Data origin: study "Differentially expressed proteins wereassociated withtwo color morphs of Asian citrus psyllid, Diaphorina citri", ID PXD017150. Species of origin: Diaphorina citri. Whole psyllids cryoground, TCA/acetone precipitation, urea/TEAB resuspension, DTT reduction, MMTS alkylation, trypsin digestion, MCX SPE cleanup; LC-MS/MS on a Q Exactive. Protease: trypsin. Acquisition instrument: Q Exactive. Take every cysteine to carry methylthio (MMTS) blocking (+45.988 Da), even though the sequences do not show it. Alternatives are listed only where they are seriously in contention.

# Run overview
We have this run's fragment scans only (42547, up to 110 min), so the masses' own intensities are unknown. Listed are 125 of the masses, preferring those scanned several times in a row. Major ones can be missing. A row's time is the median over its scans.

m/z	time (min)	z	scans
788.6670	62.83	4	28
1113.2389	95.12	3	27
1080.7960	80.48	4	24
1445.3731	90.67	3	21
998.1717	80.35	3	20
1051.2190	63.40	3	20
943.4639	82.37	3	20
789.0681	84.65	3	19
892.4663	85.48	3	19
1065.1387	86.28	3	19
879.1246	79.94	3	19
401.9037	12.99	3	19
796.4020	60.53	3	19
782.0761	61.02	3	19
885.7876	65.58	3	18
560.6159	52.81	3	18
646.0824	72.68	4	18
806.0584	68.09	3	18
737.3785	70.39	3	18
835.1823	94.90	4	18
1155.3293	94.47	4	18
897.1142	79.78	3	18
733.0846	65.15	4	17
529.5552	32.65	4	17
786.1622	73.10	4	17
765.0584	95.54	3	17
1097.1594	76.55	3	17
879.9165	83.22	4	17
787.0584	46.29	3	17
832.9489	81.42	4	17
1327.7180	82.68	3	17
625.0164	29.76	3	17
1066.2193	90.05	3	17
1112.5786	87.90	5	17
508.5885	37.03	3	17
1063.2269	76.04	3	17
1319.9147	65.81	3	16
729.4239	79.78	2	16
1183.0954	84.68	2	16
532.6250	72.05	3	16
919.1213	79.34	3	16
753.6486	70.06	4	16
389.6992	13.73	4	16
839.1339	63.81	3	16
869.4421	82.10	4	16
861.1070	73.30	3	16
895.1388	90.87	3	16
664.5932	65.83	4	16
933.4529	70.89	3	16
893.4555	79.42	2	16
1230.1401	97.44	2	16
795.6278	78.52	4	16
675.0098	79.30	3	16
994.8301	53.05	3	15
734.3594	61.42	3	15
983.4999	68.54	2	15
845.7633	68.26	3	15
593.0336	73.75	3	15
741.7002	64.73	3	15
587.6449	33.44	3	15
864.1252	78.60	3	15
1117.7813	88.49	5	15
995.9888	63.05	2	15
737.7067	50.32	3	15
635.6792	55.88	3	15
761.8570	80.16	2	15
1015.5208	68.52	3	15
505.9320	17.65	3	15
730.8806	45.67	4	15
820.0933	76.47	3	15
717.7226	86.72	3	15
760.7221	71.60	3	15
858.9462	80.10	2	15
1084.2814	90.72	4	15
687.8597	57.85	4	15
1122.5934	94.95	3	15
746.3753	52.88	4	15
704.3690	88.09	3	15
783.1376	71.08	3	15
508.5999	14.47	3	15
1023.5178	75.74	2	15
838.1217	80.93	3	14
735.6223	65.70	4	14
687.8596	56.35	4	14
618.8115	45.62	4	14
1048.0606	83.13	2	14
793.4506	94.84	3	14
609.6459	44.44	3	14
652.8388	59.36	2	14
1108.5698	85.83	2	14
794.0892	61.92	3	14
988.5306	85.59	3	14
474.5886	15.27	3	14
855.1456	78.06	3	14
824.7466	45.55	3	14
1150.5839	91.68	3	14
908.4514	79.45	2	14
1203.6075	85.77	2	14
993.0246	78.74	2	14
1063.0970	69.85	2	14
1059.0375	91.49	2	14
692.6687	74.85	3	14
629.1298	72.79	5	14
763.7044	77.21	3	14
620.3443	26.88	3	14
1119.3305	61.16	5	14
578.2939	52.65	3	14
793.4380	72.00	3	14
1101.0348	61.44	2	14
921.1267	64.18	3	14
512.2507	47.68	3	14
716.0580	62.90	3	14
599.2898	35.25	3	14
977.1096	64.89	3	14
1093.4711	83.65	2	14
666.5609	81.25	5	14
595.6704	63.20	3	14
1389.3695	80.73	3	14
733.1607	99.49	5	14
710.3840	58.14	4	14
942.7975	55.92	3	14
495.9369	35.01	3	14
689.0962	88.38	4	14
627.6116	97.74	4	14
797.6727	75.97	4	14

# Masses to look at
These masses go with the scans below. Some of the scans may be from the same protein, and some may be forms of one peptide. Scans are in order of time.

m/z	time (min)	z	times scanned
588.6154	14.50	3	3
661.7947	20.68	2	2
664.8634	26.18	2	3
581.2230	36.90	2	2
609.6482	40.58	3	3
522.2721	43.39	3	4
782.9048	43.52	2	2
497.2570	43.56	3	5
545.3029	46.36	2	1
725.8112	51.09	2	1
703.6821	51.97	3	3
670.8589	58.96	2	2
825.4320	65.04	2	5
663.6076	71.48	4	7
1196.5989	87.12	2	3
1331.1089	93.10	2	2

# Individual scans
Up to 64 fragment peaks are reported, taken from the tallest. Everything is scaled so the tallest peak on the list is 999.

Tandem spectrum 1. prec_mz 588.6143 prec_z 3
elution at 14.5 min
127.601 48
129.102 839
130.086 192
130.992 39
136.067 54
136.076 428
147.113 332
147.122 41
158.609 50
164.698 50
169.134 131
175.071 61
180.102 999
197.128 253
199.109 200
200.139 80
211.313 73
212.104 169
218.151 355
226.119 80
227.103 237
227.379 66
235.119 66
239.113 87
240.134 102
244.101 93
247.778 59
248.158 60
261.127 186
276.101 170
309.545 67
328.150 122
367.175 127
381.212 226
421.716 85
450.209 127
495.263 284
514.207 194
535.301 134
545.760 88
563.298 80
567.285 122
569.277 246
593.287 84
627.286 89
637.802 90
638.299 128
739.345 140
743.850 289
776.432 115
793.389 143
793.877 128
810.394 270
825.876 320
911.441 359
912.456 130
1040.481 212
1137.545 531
Best match: LM[Oxidation]QTHPETAEQTYAK
Confidence: 99%
Fragment assignments: 147.113 = y1+; 218.151 = y2+; 381.212 = y3+; 810.394 = y7+; 911.441 = y8+; 1040.481 = y9+; 1137.545 = y10+; 569.277 = y10++; 637.802 = y11++; 825.876 = y14++; 261.127 = b2+; 627.286 = b5+; 129.102 = y1-H2O+; 130.086 = y1-NH3+; 200.139 = y2-H2O+; 593.287 = y5-NH3+; 743.850 = y13-NH3++; 793.877 = y14-CH4SO++; 197.128 = b2-CH4SO+; 328.150 = internal-PET; 367.175 = internal-QTH; 514.207 = internal-M[Oxidation]QTH; 136.076 = immonium Y; 638.299 = y11++ iso1

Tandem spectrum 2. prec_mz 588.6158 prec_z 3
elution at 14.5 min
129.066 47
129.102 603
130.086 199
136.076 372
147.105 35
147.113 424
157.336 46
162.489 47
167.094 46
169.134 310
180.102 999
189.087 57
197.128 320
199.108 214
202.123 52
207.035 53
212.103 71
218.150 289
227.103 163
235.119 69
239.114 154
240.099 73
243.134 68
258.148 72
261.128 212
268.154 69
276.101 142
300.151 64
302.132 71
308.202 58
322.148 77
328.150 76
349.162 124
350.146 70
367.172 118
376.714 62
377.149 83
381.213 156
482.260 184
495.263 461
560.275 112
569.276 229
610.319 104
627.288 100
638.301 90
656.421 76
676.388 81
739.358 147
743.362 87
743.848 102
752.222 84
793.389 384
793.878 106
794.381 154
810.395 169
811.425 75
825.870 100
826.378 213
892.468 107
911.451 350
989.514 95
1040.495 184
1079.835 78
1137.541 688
Same precursor as scan 1 and at about the same time. Recurring here: that scan's y2+, y3+, y7+, y8+, y9+, y10+, y10++ and y14++.
Best match: LM[Oxidation]QTHPETAEQTYAK
Confidence: 99%
Fragment assignments: 147.113 = y1+; 218.150 = y2+; 381.213 = y3+; 482.260 = y4+; 610.319 = y5+; 739.358 = y6+; 810.395 = y7+; 911.451 = y8+; 1040.495 = y9+; 1137.541 = y10+; 569.276 = y10++; 825.870 = y14++; 261.128 = b2+; 627.288 = b5+; 129.102 = y1-H2O+; 130.086 = y1-NH3+; 560.275 = y10-H2O++; 743.362 = y13-H2O++; 743.848 = y13-NH3++; 793.878 = y14-CH4SO++; 197.128 = b2-CH4SO+; 302.132 = internal-ETA; 328.150 = internal-PET; 349.162 = internal-QTH-H2O; 367.172 = internal-QTH; 377.149 = internal-M[Oxidation]QT; 136.076 = immonium Y; 794.381 = y14-CH4SO++ iso1

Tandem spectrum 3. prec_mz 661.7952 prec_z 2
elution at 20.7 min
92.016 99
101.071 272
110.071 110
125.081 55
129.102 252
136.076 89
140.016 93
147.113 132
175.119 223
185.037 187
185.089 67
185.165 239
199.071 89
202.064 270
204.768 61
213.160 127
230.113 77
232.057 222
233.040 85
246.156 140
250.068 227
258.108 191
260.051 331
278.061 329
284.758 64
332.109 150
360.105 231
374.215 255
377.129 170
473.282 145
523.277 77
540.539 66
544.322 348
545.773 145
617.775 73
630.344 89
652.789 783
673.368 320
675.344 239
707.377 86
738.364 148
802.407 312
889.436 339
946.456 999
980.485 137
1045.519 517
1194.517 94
Best match: QCVGSEEAVQAR
Confidence: 99%
Fragment assignments: 175.119 = y1+; 246.156 = y2+; 374.215 = y3+; 473.282 = y4+; 544.322 = y5+; 673.368 = y6+; 802.407 = y7+; 889.436 = y8+; 946.456 = y9+; 1045.519 = y10+; 523.277 = y10++; 1194.517 = y11+; 278.061 = b2+; 377.129 = b3+; 260.051 = b2-H2O+; 360.105 = b3-NH3+; 101.071 = a1+; 250.068 = a2+; 652.789 = precursor-H2O++

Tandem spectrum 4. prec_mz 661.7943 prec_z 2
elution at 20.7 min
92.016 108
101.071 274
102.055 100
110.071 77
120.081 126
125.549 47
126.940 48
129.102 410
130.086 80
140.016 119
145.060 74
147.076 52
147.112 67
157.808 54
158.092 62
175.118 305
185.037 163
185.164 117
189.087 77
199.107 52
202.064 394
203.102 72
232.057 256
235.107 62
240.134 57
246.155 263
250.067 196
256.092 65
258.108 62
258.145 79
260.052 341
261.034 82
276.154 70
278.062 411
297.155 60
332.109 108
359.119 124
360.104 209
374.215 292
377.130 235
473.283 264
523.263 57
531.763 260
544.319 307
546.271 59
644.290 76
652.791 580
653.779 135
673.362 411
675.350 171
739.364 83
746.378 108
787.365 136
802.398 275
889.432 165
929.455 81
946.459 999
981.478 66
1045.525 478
The same precursor as scan 3 and at about the same time. Shared peaks include scan 3's y3+, y4+, y5+, y6+, y7+, y8+, y9+ and y10+.
Best match: QCVGSEEAVQAR
Confidence: 99%
Fragment assignments: 175.118 = y1+; 246.155 = y2+; 374.215 = y3+; 473.283 = y4+; 544.319 = y5+; 673.362 = y6+; 802.398 = y7+; 889.432 = y8+; 946.459 = y9+; 1045.525 = y10+; 523.263 = y10++; 278.062 = b2+; 377.130 = b3+; 158.092 = y1-NH3+; 260.052 = b2-H2O+; 261.034 = b2-NH3+; 359.119 = b3-H2O+; 360.104 = b3-NH3+; 101.071 = a1+; 250.067 = a2+; 652.791 = precursor-H2O++; 145.060 = internal-GS; 102.055 = immonium E

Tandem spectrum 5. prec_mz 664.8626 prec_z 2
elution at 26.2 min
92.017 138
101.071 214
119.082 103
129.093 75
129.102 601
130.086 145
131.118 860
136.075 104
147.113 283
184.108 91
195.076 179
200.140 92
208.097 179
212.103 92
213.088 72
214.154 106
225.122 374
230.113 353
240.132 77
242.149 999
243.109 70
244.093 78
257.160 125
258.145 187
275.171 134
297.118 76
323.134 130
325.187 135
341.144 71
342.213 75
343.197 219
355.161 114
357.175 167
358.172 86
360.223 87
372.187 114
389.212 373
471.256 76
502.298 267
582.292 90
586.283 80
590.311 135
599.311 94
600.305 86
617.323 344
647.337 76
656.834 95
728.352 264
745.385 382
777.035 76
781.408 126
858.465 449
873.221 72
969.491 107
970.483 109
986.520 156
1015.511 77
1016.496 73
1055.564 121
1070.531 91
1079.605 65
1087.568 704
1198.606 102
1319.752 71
Best match: IQTQLQDLNQK
Confidence: 99%
Fragment assignments: 147.113 = y1+; 275.171 = y2+; 389.212 = y3+; 502.298 = y4+; 617.323 = y5+; 745.385 = y6+; 858.465 = y7+; 986.520 = y8+; 1087.568 = y9+; 242.149 = b2+; 343.197 = b3+; 471.256 = b4+; 129.102 = y1-H2O+; 130.086 = y1-NH3+; 257.160 = y2-H2O+; 258.145 = y2-NH3+; 372.187 = y3-NH3+; 599.311 = y5-H2O+; 728.352 = y6-NH3+; 969.491 = y8-NH3+; 1198.606 = y10-NH3+; 225.122 = b2-NH3+; 325.187 = b3-H2O+; 214.154 = a2+; 212.103 = internal-QT-H2O; 230.113 = internal-QT; 243.109 = internal-NQ; 244.093 = internal-QD; 357.175 = internal-LQD; 358.172 = internal-QTQ; 101.071 = immonium Q

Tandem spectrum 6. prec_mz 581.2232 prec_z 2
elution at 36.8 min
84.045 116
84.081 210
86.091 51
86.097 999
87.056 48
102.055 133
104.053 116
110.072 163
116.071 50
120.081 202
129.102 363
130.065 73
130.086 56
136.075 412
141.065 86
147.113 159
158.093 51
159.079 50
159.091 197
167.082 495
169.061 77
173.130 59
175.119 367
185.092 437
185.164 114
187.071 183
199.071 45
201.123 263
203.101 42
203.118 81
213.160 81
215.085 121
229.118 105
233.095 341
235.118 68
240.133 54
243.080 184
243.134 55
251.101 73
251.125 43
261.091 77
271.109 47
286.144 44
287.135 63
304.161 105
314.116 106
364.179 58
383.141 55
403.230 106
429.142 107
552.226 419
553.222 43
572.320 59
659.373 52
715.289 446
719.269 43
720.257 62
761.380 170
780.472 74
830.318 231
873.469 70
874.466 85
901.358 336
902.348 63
Best match: EMADYCVER
Confidence: 99%
Fragment assignments: 175.119 = y1+; 304.161 = y2+; 403.230 = y3+; 552.226 = y4+; 715.289 = y5+; 830.318 = y6+; 901.358 = y7+; 261.091 = b2+; 158.093 = y1-NH3+; 287.135 = y2-NH3+; 243.080 = b2-H2O+; 314.116 = b3-H2O+; 429.142 = b4-H2O+; 102.055 = a1+; 233.095 = a2+; 84.045 = immonium E-H2O; 104.053 = immonium M; 136.075 = immonium Y

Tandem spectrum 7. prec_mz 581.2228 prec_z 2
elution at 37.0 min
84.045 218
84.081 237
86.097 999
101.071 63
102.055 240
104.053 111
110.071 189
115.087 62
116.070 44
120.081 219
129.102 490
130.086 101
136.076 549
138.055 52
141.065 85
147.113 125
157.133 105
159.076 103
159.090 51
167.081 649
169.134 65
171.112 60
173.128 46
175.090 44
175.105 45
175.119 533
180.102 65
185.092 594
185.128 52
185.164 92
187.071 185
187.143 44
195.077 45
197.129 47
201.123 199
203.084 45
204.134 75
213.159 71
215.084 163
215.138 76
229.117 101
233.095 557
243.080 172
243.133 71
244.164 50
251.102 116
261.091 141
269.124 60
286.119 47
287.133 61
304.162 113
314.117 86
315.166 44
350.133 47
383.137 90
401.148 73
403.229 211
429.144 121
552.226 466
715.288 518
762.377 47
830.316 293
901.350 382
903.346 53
Same precursor as scan 6 and at about the same time. Shared peaks include scan 6's b2+, y1+, y2+, y3+, y4+, y5+, y6+ and y7+.
Best match: EMADYCVER
Confidence: 99%
Fragment assignments: 175.119 = y1+; 304.162 = y2+; 403.229 = y3+; 552.226 = y4+; 715.288 = y5+; 830.316 = y6+; 901.350 = y7+; 261.091 = b2+; 287.133 = y2-NH3+; 243.080 = b2-H2O+; 314.117 = b3-H2O+; 429.144 = b4-H2O+; 102.055 = a1+; 233.095 = a2+; 159.076 = internal-AD-CO; 175.090 = internal-MA-CO; 187.071 = internal-AD; 201.123 = internal-VE-CO; 203.084 = internal-MA; 229.117 = internal-VE; 350.133 = internal-ADY; 84.045 = immonium E-H2O; 104.053 = immonium M; 136.076 = immonium Y

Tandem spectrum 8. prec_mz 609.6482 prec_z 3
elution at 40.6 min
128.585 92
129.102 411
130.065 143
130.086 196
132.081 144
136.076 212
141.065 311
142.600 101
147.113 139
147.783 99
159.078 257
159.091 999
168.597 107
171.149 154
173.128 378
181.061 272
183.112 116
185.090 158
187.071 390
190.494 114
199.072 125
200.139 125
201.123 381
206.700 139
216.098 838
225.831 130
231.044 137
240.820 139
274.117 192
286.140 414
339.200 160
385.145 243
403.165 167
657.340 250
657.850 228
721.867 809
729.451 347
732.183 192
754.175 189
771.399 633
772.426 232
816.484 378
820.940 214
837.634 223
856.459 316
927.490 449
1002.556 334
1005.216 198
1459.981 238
Best match: ADVVESWIADKETHVK
Confidence: 90%
Fragment assignments: 147.113 = y1+; 856.459 = y7+; 927.490 = y8+; 657.340 = y11++; 721.867 = y12++; 771.399 = y13++; 820.940 = y14++; 187.071 = b2+; 286.140 = b3+; 129.102 = y1-H2O+; 130.086 = y1-NH3+; 159.078 = a2+; 159.091 = immonium W

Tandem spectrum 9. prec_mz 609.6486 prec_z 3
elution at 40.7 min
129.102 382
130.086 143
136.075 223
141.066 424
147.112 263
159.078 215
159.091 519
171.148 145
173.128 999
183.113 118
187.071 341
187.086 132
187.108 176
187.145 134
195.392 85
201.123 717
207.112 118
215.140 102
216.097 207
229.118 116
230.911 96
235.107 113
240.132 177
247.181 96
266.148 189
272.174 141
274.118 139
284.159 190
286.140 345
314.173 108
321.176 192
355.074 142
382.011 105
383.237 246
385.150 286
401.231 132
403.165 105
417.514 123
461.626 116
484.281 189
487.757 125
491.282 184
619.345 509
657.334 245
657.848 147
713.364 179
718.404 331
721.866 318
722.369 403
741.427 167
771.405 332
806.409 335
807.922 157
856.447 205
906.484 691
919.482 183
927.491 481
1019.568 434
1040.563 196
Same precursor as scan 8 and at about the same time. Recurring here: scan 8's b2+, b3+, y1+, y7+, y8+, y11++, y12++ and y13++.
Best match: ADVVESWIADKETHVK
Confidence: 99%
Fragment assignments: 147.112 = y1+; 383.237 = y3+; 484.281 = y4+; 741.427 = y6+; 856.447 = y7+; 927.491 = y8+; 1040.563 = y9+; 657.334 = y11++; 721.866 = y12++; 771.405 = y13++; 187.071 = b2+; 286.140 = b3+; 129.102 = y1-H2O+; 130.086 = y1-NH3+; 713.364 = y12-NH3++; 159.078 = a2+; 314.173 = internal-DVV; 159.091 = immonium W; 722.369 = y12++ iso1

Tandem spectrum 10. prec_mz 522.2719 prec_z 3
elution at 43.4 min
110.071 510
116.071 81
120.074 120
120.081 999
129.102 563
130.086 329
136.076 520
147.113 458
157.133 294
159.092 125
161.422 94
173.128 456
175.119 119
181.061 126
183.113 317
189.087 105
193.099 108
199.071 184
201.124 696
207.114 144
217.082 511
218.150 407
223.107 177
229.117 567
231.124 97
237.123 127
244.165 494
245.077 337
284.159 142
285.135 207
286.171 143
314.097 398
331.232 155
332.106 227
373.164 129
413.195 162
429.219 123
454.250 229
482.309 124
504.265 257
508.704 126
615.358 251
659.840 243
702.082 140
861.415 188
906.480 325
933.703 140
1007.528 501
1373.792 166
Best match: LDESLTYQHFLAK
Confidence: 99%
Fragment assignments: 147.113 = y1+; 218.150 = y2+; 331.232 = y3+; 615.358 = y5+; 906.480 = y7+; 1007.528 = y8+; 504.265 = y8++; 229.117 = b2+; 129.102 = y1-H2O+; 130.086 = y1-NH3+; 659.840 = y11-H2O++; 201.124 = a2+; 189.087 = internal-ES-CO; 199.071 = internal-ES-H2O; 217.082 = internal-ES; 245.077 = internal-DE; 285.135 = internal-HF; 314.097 = internal-DES-H2O; 332.106 = internal-DES; 110.071 = immonium H; 120.081 = immonium F; 136.076 = immonium Y

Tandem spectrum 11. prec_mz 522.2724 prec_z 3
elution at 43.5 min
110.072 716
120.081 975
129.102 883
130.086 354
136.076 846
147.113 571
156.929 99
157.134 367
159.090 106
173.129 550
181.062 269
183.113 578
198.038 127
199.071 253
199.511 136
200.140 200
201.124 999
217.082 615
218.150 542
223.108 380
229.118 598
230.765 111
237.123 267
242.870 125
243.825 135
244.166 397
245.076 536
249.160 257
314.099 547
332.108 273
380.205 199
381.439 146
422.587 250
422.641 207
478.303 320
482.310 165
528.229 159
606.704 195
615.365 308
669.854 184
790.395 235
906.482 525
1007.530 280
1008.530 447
The same precursor as scan 10 and at about the same time. Recurring here: that scan's b2+, y1+, y2+, y5+, y7+ and y8+.
Best match: LDESLTYQHFLAK
Confidence: 99%
Fragment assignments: 147.113 = y1+; 218.150 = y2+; 478.303 = y4+; 615.365 = y5+; 906.482 = y7+; 1007.530 = y8+; 229.118 = b2+; 129.102 = y1-H2O+; 130.086 = y1-NH3+; 200.140 = y2-H2O+; 201.124 = a2+; 199.071 = internal-ES-H2O; 217.082 = internal-ES; 245.076 = internal-DE; 314.099 = internal-DES-H2O; 332.108 = internal-DES; 110.072 = immonium H; 120.081 = immonium F; 136.076 = immonium Y

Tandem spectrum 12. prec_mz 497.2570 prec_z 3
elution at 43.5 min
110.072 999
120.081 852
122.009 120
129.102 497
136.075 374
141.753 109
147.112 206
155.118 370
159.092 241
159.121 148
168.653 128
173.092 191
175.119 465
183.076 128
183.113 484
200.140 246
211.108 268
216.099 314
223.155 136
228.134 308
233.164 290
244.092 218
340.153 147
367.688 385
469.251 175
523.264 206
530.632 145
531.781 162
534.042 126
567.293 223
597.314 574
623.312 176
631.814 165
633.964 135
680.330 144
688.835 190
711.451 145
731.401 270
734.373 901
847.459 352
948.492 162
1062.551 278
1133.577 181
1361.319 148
Best match: LNEANTLHQFFR
Confidence: 99%
Fragment assignments: 175.119 = y1+; 469.251 = y3+; 597.314 = y4+; 734.373 = y5+; 367.688 = y5++; 847.459 = y6+; 948.492 = y7+; 1062.551 = y8+; 531.781 = y8++; 1133.577 = y9+; 567.293 = y9++; 631.814 = y10++; 688.835 = y11++; 228.134 = b2+; 523.264 = y8-NH3++; 623.312 = y10-NH3++; 680.330 = y11-NH3++; 211.108 = b2-NH3+; 340.153 = b3-NH3+; 200.140 = a2+; 216.099 = internal-NT; 244.092 = internal-NE; 110.072 = immonium H; 120.081 = immonium F

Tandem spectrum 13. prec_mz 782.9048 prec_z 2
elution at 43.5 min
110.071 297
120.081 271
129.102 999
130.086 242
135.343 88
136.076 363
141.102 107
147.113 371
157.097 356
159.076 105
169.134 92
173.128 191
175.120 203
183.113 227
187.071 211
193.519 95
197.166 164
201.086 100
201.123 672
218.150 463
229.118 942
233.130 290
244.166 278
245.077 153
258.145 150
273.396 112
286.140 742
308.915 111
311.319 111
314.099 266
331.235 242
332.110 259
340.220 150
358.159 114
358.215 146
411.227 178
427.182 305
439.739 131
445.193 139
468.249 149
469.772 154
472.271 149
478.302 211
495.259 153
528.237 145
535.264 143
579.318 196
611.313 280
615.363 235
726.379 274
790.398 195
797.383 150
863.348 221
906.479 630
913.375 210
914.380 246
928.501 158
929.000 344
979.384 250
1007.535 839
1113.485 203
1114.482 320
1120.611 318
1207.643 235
The same neutral mass as scan 11, in a different charge state and at about the same time. Recurring here: that scan's b2+, y1+, y2+, y4+, y5+, y7+ and y8+.
Best match: LDESLTYQHFLAK
Confidence: 99%
Fragment assignments: 147.113 = y1+; 218.150 = y2+; 331.235 = y3+; 478.302 = y4+; 615.363 = y5+; 906.479 = y7+; 1007.535 = y8+; 1120.611 = y9+; 1207.643 = y10+; 229.118 = b2+; 358.159 = b3+; 445.193 = b4+; 129.102 = y1-H2O+; 130.086 = y1-NH3+; 495.259 = y8-H2O++; 427.182 = b4-H2O+; 201.123 = a2+; 245.077 = internal-DE; 314.099 = internal-DES-H2O; 332.110 = internal-DES; 110.071 = immonium H; 120.081 = immonium F; 136.076 = immonium Y

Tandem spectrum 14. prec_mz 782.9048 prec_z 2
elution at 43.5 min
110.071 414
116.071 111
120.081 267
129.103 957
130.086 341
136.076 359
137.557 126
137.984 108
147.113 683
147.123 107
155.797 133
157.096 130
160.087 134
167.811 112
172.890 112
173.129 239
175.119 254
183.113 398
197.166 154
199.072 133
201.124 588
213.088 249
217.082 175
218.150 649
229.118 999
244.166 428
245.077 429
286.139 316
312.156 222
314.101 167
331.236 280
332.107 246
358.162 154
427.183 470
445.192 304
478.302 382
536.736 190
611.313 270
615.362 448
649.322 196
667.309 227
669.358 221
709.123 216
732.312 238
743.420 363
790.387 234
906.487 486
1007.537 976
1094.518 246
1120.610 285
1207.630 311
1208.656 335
The same precursor as scan 13 and at about the same time. The peaks in common include scan 13's y1+, y2+, y3+, y4+, y5+, y7+, y8+ and y9+.
Best match: LDESLTYQHFLAK
Confidence: 99%
Fragment assignments: 147.113 = y1+; 218.150 = y2+; 331.236 = y3+; 478.302 = y4+; 615.362 = y5+; 743.420 = y6+; 906.487 = y7+; 1007.537 = y8+; 1120.610 = y9+; 229.118 = b2+; 358.162 = b3+; 445.192 = b4+; 129.103 = y1-H2O+; 130.086 = y1-NH3+; 427.183 = b4-H2O+; 201.124 = a2+; 199.072 = internal-ES-H2O; 217.082 = internal-ES; 245.077 = internal-DE; 314.101 = internal-DES-H2O; 332.107 = internal-DES; 110.071 = immonium H; 120.081 = immonium F; 136.076 = immonium Y

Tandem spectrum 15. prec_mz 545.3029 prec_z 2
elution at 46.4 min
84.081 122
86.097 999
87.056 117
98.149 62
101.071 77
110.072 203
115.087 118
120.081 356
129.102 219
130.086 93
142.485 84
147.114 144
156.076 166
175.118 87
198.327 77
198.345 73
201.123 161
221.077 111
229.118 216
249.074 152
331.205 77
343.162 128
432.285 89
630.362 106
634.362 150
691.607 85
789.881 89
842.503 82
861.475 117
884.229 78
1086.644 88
Best match: LDNLMALATK
Confidence: 99%
Fragment assignments: 147.114 = y1+; 432.285 = y4+; 634.362 = y6+; 861.475 = y8+; 229.118 = b2+; 343.162 = b3+; 129.102 = y1-H2O+; 130.086 = y1-NH3+; 201.123 = a2+; 84.081 = immonium K-NH3; 86.097 = immonium L/I; 87.056 = immonium N

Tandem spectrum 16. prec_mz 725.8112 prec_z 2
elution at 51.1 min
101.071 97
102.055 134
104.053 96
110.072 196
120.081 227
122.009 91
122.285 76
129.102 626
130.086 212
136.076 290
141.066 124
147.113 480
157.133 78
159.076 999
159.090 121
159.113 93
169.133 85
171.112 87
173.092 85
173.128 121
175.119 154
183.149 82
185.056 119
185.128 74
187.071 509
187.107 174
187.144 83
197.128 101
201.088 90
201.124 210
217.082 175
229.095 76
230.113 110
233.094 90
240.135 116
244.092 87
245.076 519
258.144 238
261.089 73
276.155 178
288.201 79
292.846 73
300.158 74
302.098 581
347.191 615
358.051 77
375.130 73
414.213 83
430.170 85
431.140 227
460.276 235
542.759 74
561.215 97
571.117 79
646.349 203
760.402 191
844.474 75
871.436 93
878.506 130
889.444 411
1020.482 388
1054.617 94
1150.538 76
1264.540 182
Best match: DADEMENWIAEK
Confidence: 99%
Fragment assignments: 147.113 = y1+; 276.155 = y2+; 347.191 = y3+; 460.276 = y4+; 646.349 = y5+; 760.402 = y6+; 889.444 = y7+; 1020.482 = y8+; 1264.540 = y10+; 187.071 = b2+; 302.098 = b3+; 431.140 = b4+; 129.102 = y1-H2O+; 130.086 = y1-NH3+; 258.144 = y2-H2O+; 871.436 = y7-H2O+; 159.076 = a2+; 157.133 = internal-IA-CO; 173.092 = internal-AE-CO; 185.128 = internal-IA; 201.088 = internal-AE; 217.082 = internal-DE-CO; 233.094 = internal-EM-CO; 244.092 = internal-EN; 245.076 = internal-DE; 261.089 = internal-EM; 414.213 = internal-NWI; 430.170 = internal-ENW; 561.215 = internal-MENW; 102.055 = immonium E; 104.053 = immonium M; 159.090 = immonium W

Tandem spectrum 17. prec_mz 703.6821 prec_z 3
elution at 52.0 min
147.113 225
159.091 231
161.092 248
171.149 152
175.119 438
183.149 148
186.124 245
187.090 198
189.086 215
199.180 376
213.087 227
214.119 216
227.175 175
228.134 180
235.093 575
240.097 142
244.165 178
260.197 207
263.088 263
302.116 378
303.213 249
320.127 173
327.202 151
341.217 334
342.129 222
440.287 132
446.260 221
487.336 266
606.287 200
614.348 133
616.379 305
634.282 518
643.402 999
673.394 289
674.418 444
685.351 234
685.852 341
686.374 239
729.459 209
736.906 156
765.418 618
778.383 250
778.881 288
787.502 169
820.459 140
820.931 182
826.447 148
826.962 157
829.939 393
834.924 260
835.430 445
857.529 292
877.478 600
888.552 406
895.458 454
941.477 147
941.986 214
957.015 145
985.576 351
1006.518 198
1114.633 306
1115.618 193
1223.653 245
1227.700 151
Best match: TSMMEGTGSLEQQLEAIKR
Confidence: 99%
Fragment assignments: 175.119 = y1+; 303.213 = y2+; 487.336 = y4+; 616.379 = y5+; 729.459 = y6+; 857.529 = y7+; 985.576 = y8+; 1114.633 = y9+; 1227.700 = y10+; 614.348 = y10++; 686.374 = y12++; 736.906 = y13++; 765.418 = y14++; 829.939 = y15++; 895.458 = y16++; 189.086 = b2+; 320.127 = b3+; 820.931 = y15-H2O++; 302.116 = b3-H2O+; 161.092 = a2+
Likely interfering peptide: KACWVPDEQEGFVQGEIK (3+, m/z 703.66): 147.113 = y1+; 260.197 = y2+; 446.260 = y4+; 634.282 = b5+; 820.459 = y7+; 877.478 = y8+; 1006.518 = y9+

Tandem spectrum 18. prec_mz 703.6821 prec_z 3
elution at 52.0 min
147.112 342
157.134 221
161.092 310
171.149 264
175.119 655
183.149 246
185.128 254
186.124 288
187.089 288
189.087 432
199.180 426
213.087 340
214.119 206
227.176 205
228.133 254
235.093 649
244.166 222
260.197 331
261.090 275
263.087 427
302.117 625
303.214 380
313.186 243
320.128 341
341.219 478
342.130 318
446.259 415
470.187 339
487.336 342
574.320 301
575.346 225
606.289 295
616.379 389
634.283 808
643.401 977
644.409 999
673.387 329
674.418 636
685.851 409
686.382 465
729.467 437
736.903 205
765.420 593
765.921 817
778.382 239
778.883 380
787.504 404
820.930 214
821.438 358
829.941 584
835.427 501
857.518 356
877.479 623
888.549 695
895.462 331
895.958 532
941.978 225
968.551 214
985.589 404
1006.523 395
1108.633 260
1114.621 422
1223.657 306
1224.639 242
Same precursor as scan 17 and at about the same time. Recurring here: that scan's y7+, y8+, y9+, y12++, y13++, y14++, y15++ and y16++.
Best match: TSMMEGTGSLEQQLEAIKR
Confidence: 99%
Fragment assignments: 175.119 = y1+; 303.214 = y2+; 487.336 = y4+; 616.379 = y5+; 729.467 = y6+; 857.518 = y7+; 985.589 = y8+; 1114.621 = y9+; 686.382 = y12++; 736.903 = y13++; 765.420 = y14++; 829.941 = y15++; 895.462 = y16++; 189.087 = b2+; 320.128 = b3+; 968.551 = y8-NH3+; 820.930 = y15-H2O++; 302.117 = b3-H2O+; 161.092 = a2+; 765.921 = y14++ iso1; 821.438 = y15-H2O++ iso1; 895.958 = y16++ iso1
Likely interfering peptide: KACWVPDEQEGFVQGEIK (3+, m/z 703.66): 147.112 = y1+; 260.197 = y2+; 446.259 = y4+; 574.320 = y5+; 634.283 = b5+; 673.387 = y6+; 877.479 = y8+; 1006.523 = y9+

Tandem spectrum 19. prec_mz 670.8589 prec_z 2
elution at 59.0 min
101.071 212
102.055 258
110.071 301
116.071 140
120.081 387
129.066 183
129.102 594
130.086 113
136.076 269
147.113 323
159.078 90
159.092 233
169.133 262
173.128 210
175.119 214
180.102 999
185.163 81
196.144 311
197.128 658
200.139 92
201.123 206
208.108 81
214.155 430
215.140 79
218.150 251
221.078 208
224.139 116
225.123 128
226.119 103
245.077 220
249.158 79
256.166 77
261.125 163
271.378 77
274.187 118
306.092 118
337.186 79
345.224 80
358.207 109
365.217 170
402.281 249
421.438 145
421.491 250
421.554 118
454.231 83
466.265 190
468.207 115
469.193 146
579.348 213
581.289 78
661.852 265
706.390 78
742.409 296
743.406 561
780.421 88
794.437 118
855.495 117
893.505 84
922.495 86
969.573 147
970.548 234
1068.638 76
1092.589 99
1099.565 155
Best match: QIEDLYLTFAK
Confidence: 99%
Fragment assignments: 147.113 = y1+; 218.150 = y2+; 365.217 = y3+; 466.265 = y4+; 579.348 = y5+; 742.409 = y6+; 855.495 = y7+; 1099.565 = y9+; 129.102 = y1-H2O+; 130.086 = y1-NH3+; 200.139 = y2-H2O+; 201.123 = y2-NH3+; 224.139 = b2-H2O+; 225.123 = b2-NH3+; 468.207 = b4-H2O+; 469.193 = b4-NH3+; 581.289 = b5-H2O+; 101.071 = a1+; 214.155 = a2+; 661.852 = precursor-H2O++; 102.055 = immonium E; 120.081 = immonium F; 136.076 = immonium Y

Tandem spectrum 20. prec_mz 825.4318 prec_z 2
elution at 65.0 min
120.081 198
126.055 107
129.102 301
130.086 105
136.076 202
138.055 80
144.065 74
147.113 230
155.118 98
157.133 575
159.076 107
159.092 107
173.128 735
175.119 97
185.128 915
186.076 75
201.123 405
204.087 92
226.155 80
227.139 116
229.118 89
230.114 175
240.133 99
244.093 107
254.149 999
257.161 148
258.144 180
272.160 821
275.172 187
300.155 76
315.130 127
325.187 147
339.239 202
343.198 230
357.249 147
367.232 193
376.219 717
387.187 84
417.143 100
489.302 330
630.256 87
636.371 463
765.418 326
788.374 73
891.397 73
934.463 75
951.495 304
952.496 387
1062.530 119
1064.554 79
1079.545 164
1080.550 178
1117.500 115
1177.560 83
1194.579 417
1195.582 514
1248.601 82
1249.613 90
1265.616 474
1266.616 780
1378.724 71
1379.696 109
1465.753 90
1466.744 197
Best match: LASIADQWEFLTQK
Confidence: 99%
Fragment assignments: 147.113 = y1+; 275.172 = y2+; 376.219 = y3+; 489.302 = y4+; 636.371 = y5+; 765.418 = y6+; 951.495 = y7+; 1079.545 = y8+; 1194.579 = y9+; 1265.616 = y10+; 185.128 = b2+; 272.160 = b3+; 129.102 = y1-H2O+; 130.086 = y1-NH3+; 257.161 = y2-H2O+; 258.144 = y2-NH3+; 934.463 = y7-NH3+; 1062.530 = y8-NH3+; 1177.560 = y9-NH3+; 1248.601 = y10-NH3+; 254.149 = b3-H2O+; 367.232 = b4-H2O+; 157.133 = a2+; 159.076 = internal-AS; 173.128 = internal-SI-CO; 201.123 = internal-SI; 230.114 = internal-TQ; 244.093 = internal-DQ; 300.155 = internal-IAD; 315.130 = internal-ADQ; 325.187 = internal-LTQ-H2O; 343.198 = internal-LTQ; 387.187 = internal-SIAD; 120.081 = immonium F; 159.092 = immonium W; 1080.550 = y8+ iso1; 1195.582 = y9+ iso1; 1249.613 = y10-NH3+ iso1

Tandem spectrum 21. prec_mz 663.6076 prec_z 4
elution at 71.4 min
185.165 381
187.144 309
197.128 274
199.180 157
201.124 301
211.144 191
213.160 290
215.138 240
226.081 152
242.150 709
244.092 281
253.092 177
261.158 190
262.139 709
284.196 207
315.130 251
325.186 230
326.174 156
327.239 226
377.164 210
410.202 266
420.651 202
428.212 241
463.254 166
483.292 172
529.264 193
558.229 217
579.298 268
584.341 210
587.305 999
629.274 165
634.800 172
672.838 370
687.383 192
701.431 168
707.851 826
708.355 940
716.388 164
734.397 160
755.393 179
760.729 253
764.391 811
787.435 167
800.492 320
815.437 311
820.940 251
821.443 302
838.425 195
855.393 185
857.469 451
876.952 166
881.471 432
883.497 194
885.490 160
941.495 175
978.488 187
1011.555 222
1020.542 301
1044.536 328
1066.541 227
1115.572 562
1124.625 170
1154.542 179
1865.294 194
Best match: IGALQTLADQLIAADHYAAKPIDDK
Confidence: 99%
Fragment assignments: 262.139 = y2+; 377.164 = y3+; 587.305 = y5+; 857.469 = y8+; 1020.542 = y9+; 579.298 = y10++; 707.851 = y13++; 764.391 = y14++; 820.940 = y15++; 242.150 = b3+; 483.292 = b5+; 584.341 = b6+; 883.497 = b9+; 1011.555 = b10+; 1124.625 = b11+; 755.393 = y14-H2O++; 315.130 = internal-ADQ; 428.212 = internal-LADQ; 708.355 = y13++ iso1; 821.443 = y15++ iso1

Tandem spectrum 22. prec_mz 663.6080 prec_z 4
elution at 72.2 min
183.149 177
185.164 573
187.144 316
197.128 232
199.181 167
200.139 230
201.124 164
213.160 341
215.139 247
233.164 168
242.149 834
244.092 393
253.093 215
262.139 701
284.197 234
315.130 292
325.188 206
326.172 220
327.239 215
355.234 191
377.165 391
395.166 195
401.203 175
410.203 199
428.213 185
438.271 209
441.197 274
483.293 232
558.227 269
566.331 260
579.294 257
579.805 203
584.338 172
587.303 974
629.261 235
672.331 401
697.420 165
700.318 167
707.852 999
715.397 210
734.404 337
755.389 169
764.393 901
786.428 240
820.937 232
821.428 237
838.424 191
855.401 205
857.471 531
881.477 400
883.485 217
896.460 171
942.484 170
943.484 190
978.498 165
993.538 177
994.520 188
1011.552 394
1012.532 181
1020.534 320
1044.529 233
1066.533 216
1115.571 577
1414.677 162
The same precursor as scan 21. Shared peaks include scan 21's y3+, y5+, y8+, y9+, y10++, y13++, y14++ and y15++.
Best match: IGALQTLADQLIAADHYAAKPIDDK
Confidence: 99%
Fragment assignments: 262.139 = y2+; 377.165 = y3+; 587.303 = y5+; 715.397 = y6+; 786.428 = y7+; 857.471 = y8+; 1020.534 = y9+; 579.294 = y10++; 672.331 = y12++; 1414.677 = y13+; 707.852 = y13++; 764.393 = y14++; 820.937 = y15++; 942.484 = y17++; 242.149 = b3+; 355.234 = b4+; 483.293 = b5+; 584.338 = b6+; 697.420 = b7+; 883.485 = b9+; 1011.552 = b10+; 755.389 = y14-H2O++; 566.331 = b6-H2O+; 993.538 = b10-H2O+; 994.520 = b10-NH3+; 327.239 = a4+; 187.144 = internal-TL-CO; 197.128 = internal-TL-H2O; 200.139 = internal-AK; 215.139 = internal-TL; 244.092 = internal-DQ; 253.093 = internal-DH; 315.130 = internal-ADQ; 326.172 = internal-PID; 395.166 = internal-AADH; 401.203 = internal-TLAD; 428.213 = internal-LADQ; 441.197 = internal-PIDD

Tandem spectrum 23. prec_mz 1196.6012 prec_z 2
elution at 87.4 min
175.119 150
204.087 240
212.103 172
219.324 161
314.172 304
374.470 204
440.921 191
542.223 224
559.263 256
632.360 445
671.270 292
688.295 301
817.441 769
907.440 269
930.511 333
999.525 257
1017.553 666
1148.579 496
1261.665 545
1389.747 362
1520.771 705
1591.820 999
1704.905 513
Best match: LAEMNEIAMQLMSLGQTEAALK
Confidence: 99%
Fragment assignments: 632.360 = y6+; 817.441 = y8+; 930.511 = y9+; 1017.553 = y10+; 1148.579 = y11+; 1261.665 = y12+; 1389.747 = y13+; 1520.771 = y14+; 1591.820 = y15+; 1704.905 = y16+; 314.172 = b3+; 559.263 = b5+; 688.295 = b6+; 542.223 = b5-NH3+; 671.270 = b6-NH3+

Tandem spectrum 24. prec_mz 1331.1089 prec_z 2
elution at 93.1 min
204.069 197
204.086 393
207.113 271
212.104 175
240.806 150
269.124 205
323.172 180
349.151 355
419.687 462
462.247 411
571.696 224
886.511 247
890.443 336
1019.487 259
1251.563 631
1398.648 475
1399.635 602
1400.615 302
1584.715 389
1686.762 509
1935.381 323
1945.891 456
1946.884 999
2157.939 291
Best match: SFNVGPNPYTWFTMEALEDTWR
Confidence: 90%
Fragment assignments: 462.247 = y3+; 890.443 = y7+; 1019.487 = y8+; 1251.563 = y10+; 1398.648 = y11+; 1584.715 = y12+; 1945.891 = y15+; 349.151 = b3+; 207.113 = a2+; 212.104 = internal-PN; 269.124 = internal-GPN; 1946.884 = y15+ iso1

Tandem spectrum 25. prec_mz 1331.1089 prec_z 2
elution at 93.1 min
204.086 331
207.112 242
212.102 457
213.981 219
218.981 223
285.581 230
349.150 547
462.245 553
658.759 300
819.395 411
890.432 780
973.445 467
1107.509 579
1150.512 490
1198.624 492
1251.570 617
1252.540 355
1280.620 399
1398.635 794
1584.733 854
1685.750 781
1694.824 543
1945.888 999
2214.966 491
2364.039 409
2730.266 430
The same precursor as scan 24 and at about the same time. Recurring here: scan 24's b3+, y3+, y7+, y10+, y11+, y12+ and y15+.
Best match: SFNVGPNPYTWFTMEALEDTWR
Confidence: 99%
Fragment assignments: 462.245 = y3+; 819.395 = y6+; 890.432 = y7+; 1150.512 = y9+; 1251.570 = y10+; 1398.635 = y11+; 1584.733 = y12+; 1685.750 = y13+; 1945.888 = y15+; 973.445 = y15++; 1107.509 = y18++; 349.150 = b3+; 207.112 = a2+; 212.102 = internal-PN

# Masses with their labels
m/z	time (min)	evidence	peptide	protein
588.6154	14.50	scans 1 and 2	LM[Oxidation]QTHPETAEQTYAK	Spectrin alpha chain (A0A1S3DD98)
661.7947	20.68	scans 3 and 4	QCVGSEEAVQAR	Spectrin alpha chain (A0A1S3DD98)
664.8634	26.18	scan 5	IQTQLQDLNQK	Spectrin alpha chain (A0A1S3DD98)
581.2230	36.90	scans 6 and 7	EMADYCVER	Spectrin alpha chain (A0A1S3DD98)
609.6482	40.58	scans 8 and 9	ADVVESWIADKETHVK	Spectrin alpha chain (A0A1S3DD98)
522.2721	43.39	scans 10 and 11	LDESLTYQHFLAK	Spectrin alpha chain (A0A1S3DD98)
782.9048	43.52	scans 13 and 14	LDESLTYQHFLAK	Spectrin alpha chain (A0A1S3DD98)
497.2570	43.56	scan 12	LNEANTLHQFFR	Spectrin alpha chain (A0A1S3DD98)
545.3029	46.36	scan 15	LDNLMALATK	Spectrin alpha chain (A0A1S3DD98)
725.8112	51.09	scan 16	DADEMENWIAEK	Spectrin alpha chain (A0A1S3DD98)
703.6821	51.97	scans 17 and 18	TSMMEGTGSLEQQLEAIKR	Spectrin alpha chain (A0A1S3DD98)
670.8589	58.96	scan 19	QIEDLYLTFAK	Spectrin alpha chain (A0A1S3DD98)
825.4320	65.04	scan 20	LASIADQWEFLTQK	Spectrin alpha chain (A0A1S3DD98)
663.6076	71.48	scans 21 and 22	IGALQTLADQLIAADHYAAKPIDDK	Spectrin alpha chain (A0A1S3DD98)
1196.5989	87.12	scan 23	LAEMNEIAMQLMSLGQTEAALK	Spectrin alpha chain (A0A1S3DD98)
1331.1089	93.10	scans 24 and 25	SFNVGPNPYTWFTMEALEDTWR	Spectrin alpha chain (A0A1S3DD98)

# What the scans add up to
- Scans 1, 2, 3, 4, 5, 6, 7, 8, 9, 10, 11, 12, 13, 14, 15, 16, 17, 18, 19, 20, 21, 22, 23, 24 and 25: 15 peptides of Spectrin alpha chain (LOC103516242, A0A1S3DD98). These scans cover residues 1129-1161, 1246-1260, 1448-1472, 1506-1517, 1568-1593, 1707-1718, 1813-1825, 1905-1914, 1932-1947, 2035-2045, 2106-2127, 2173-2191 and 2377-2385 of its 2414 residues.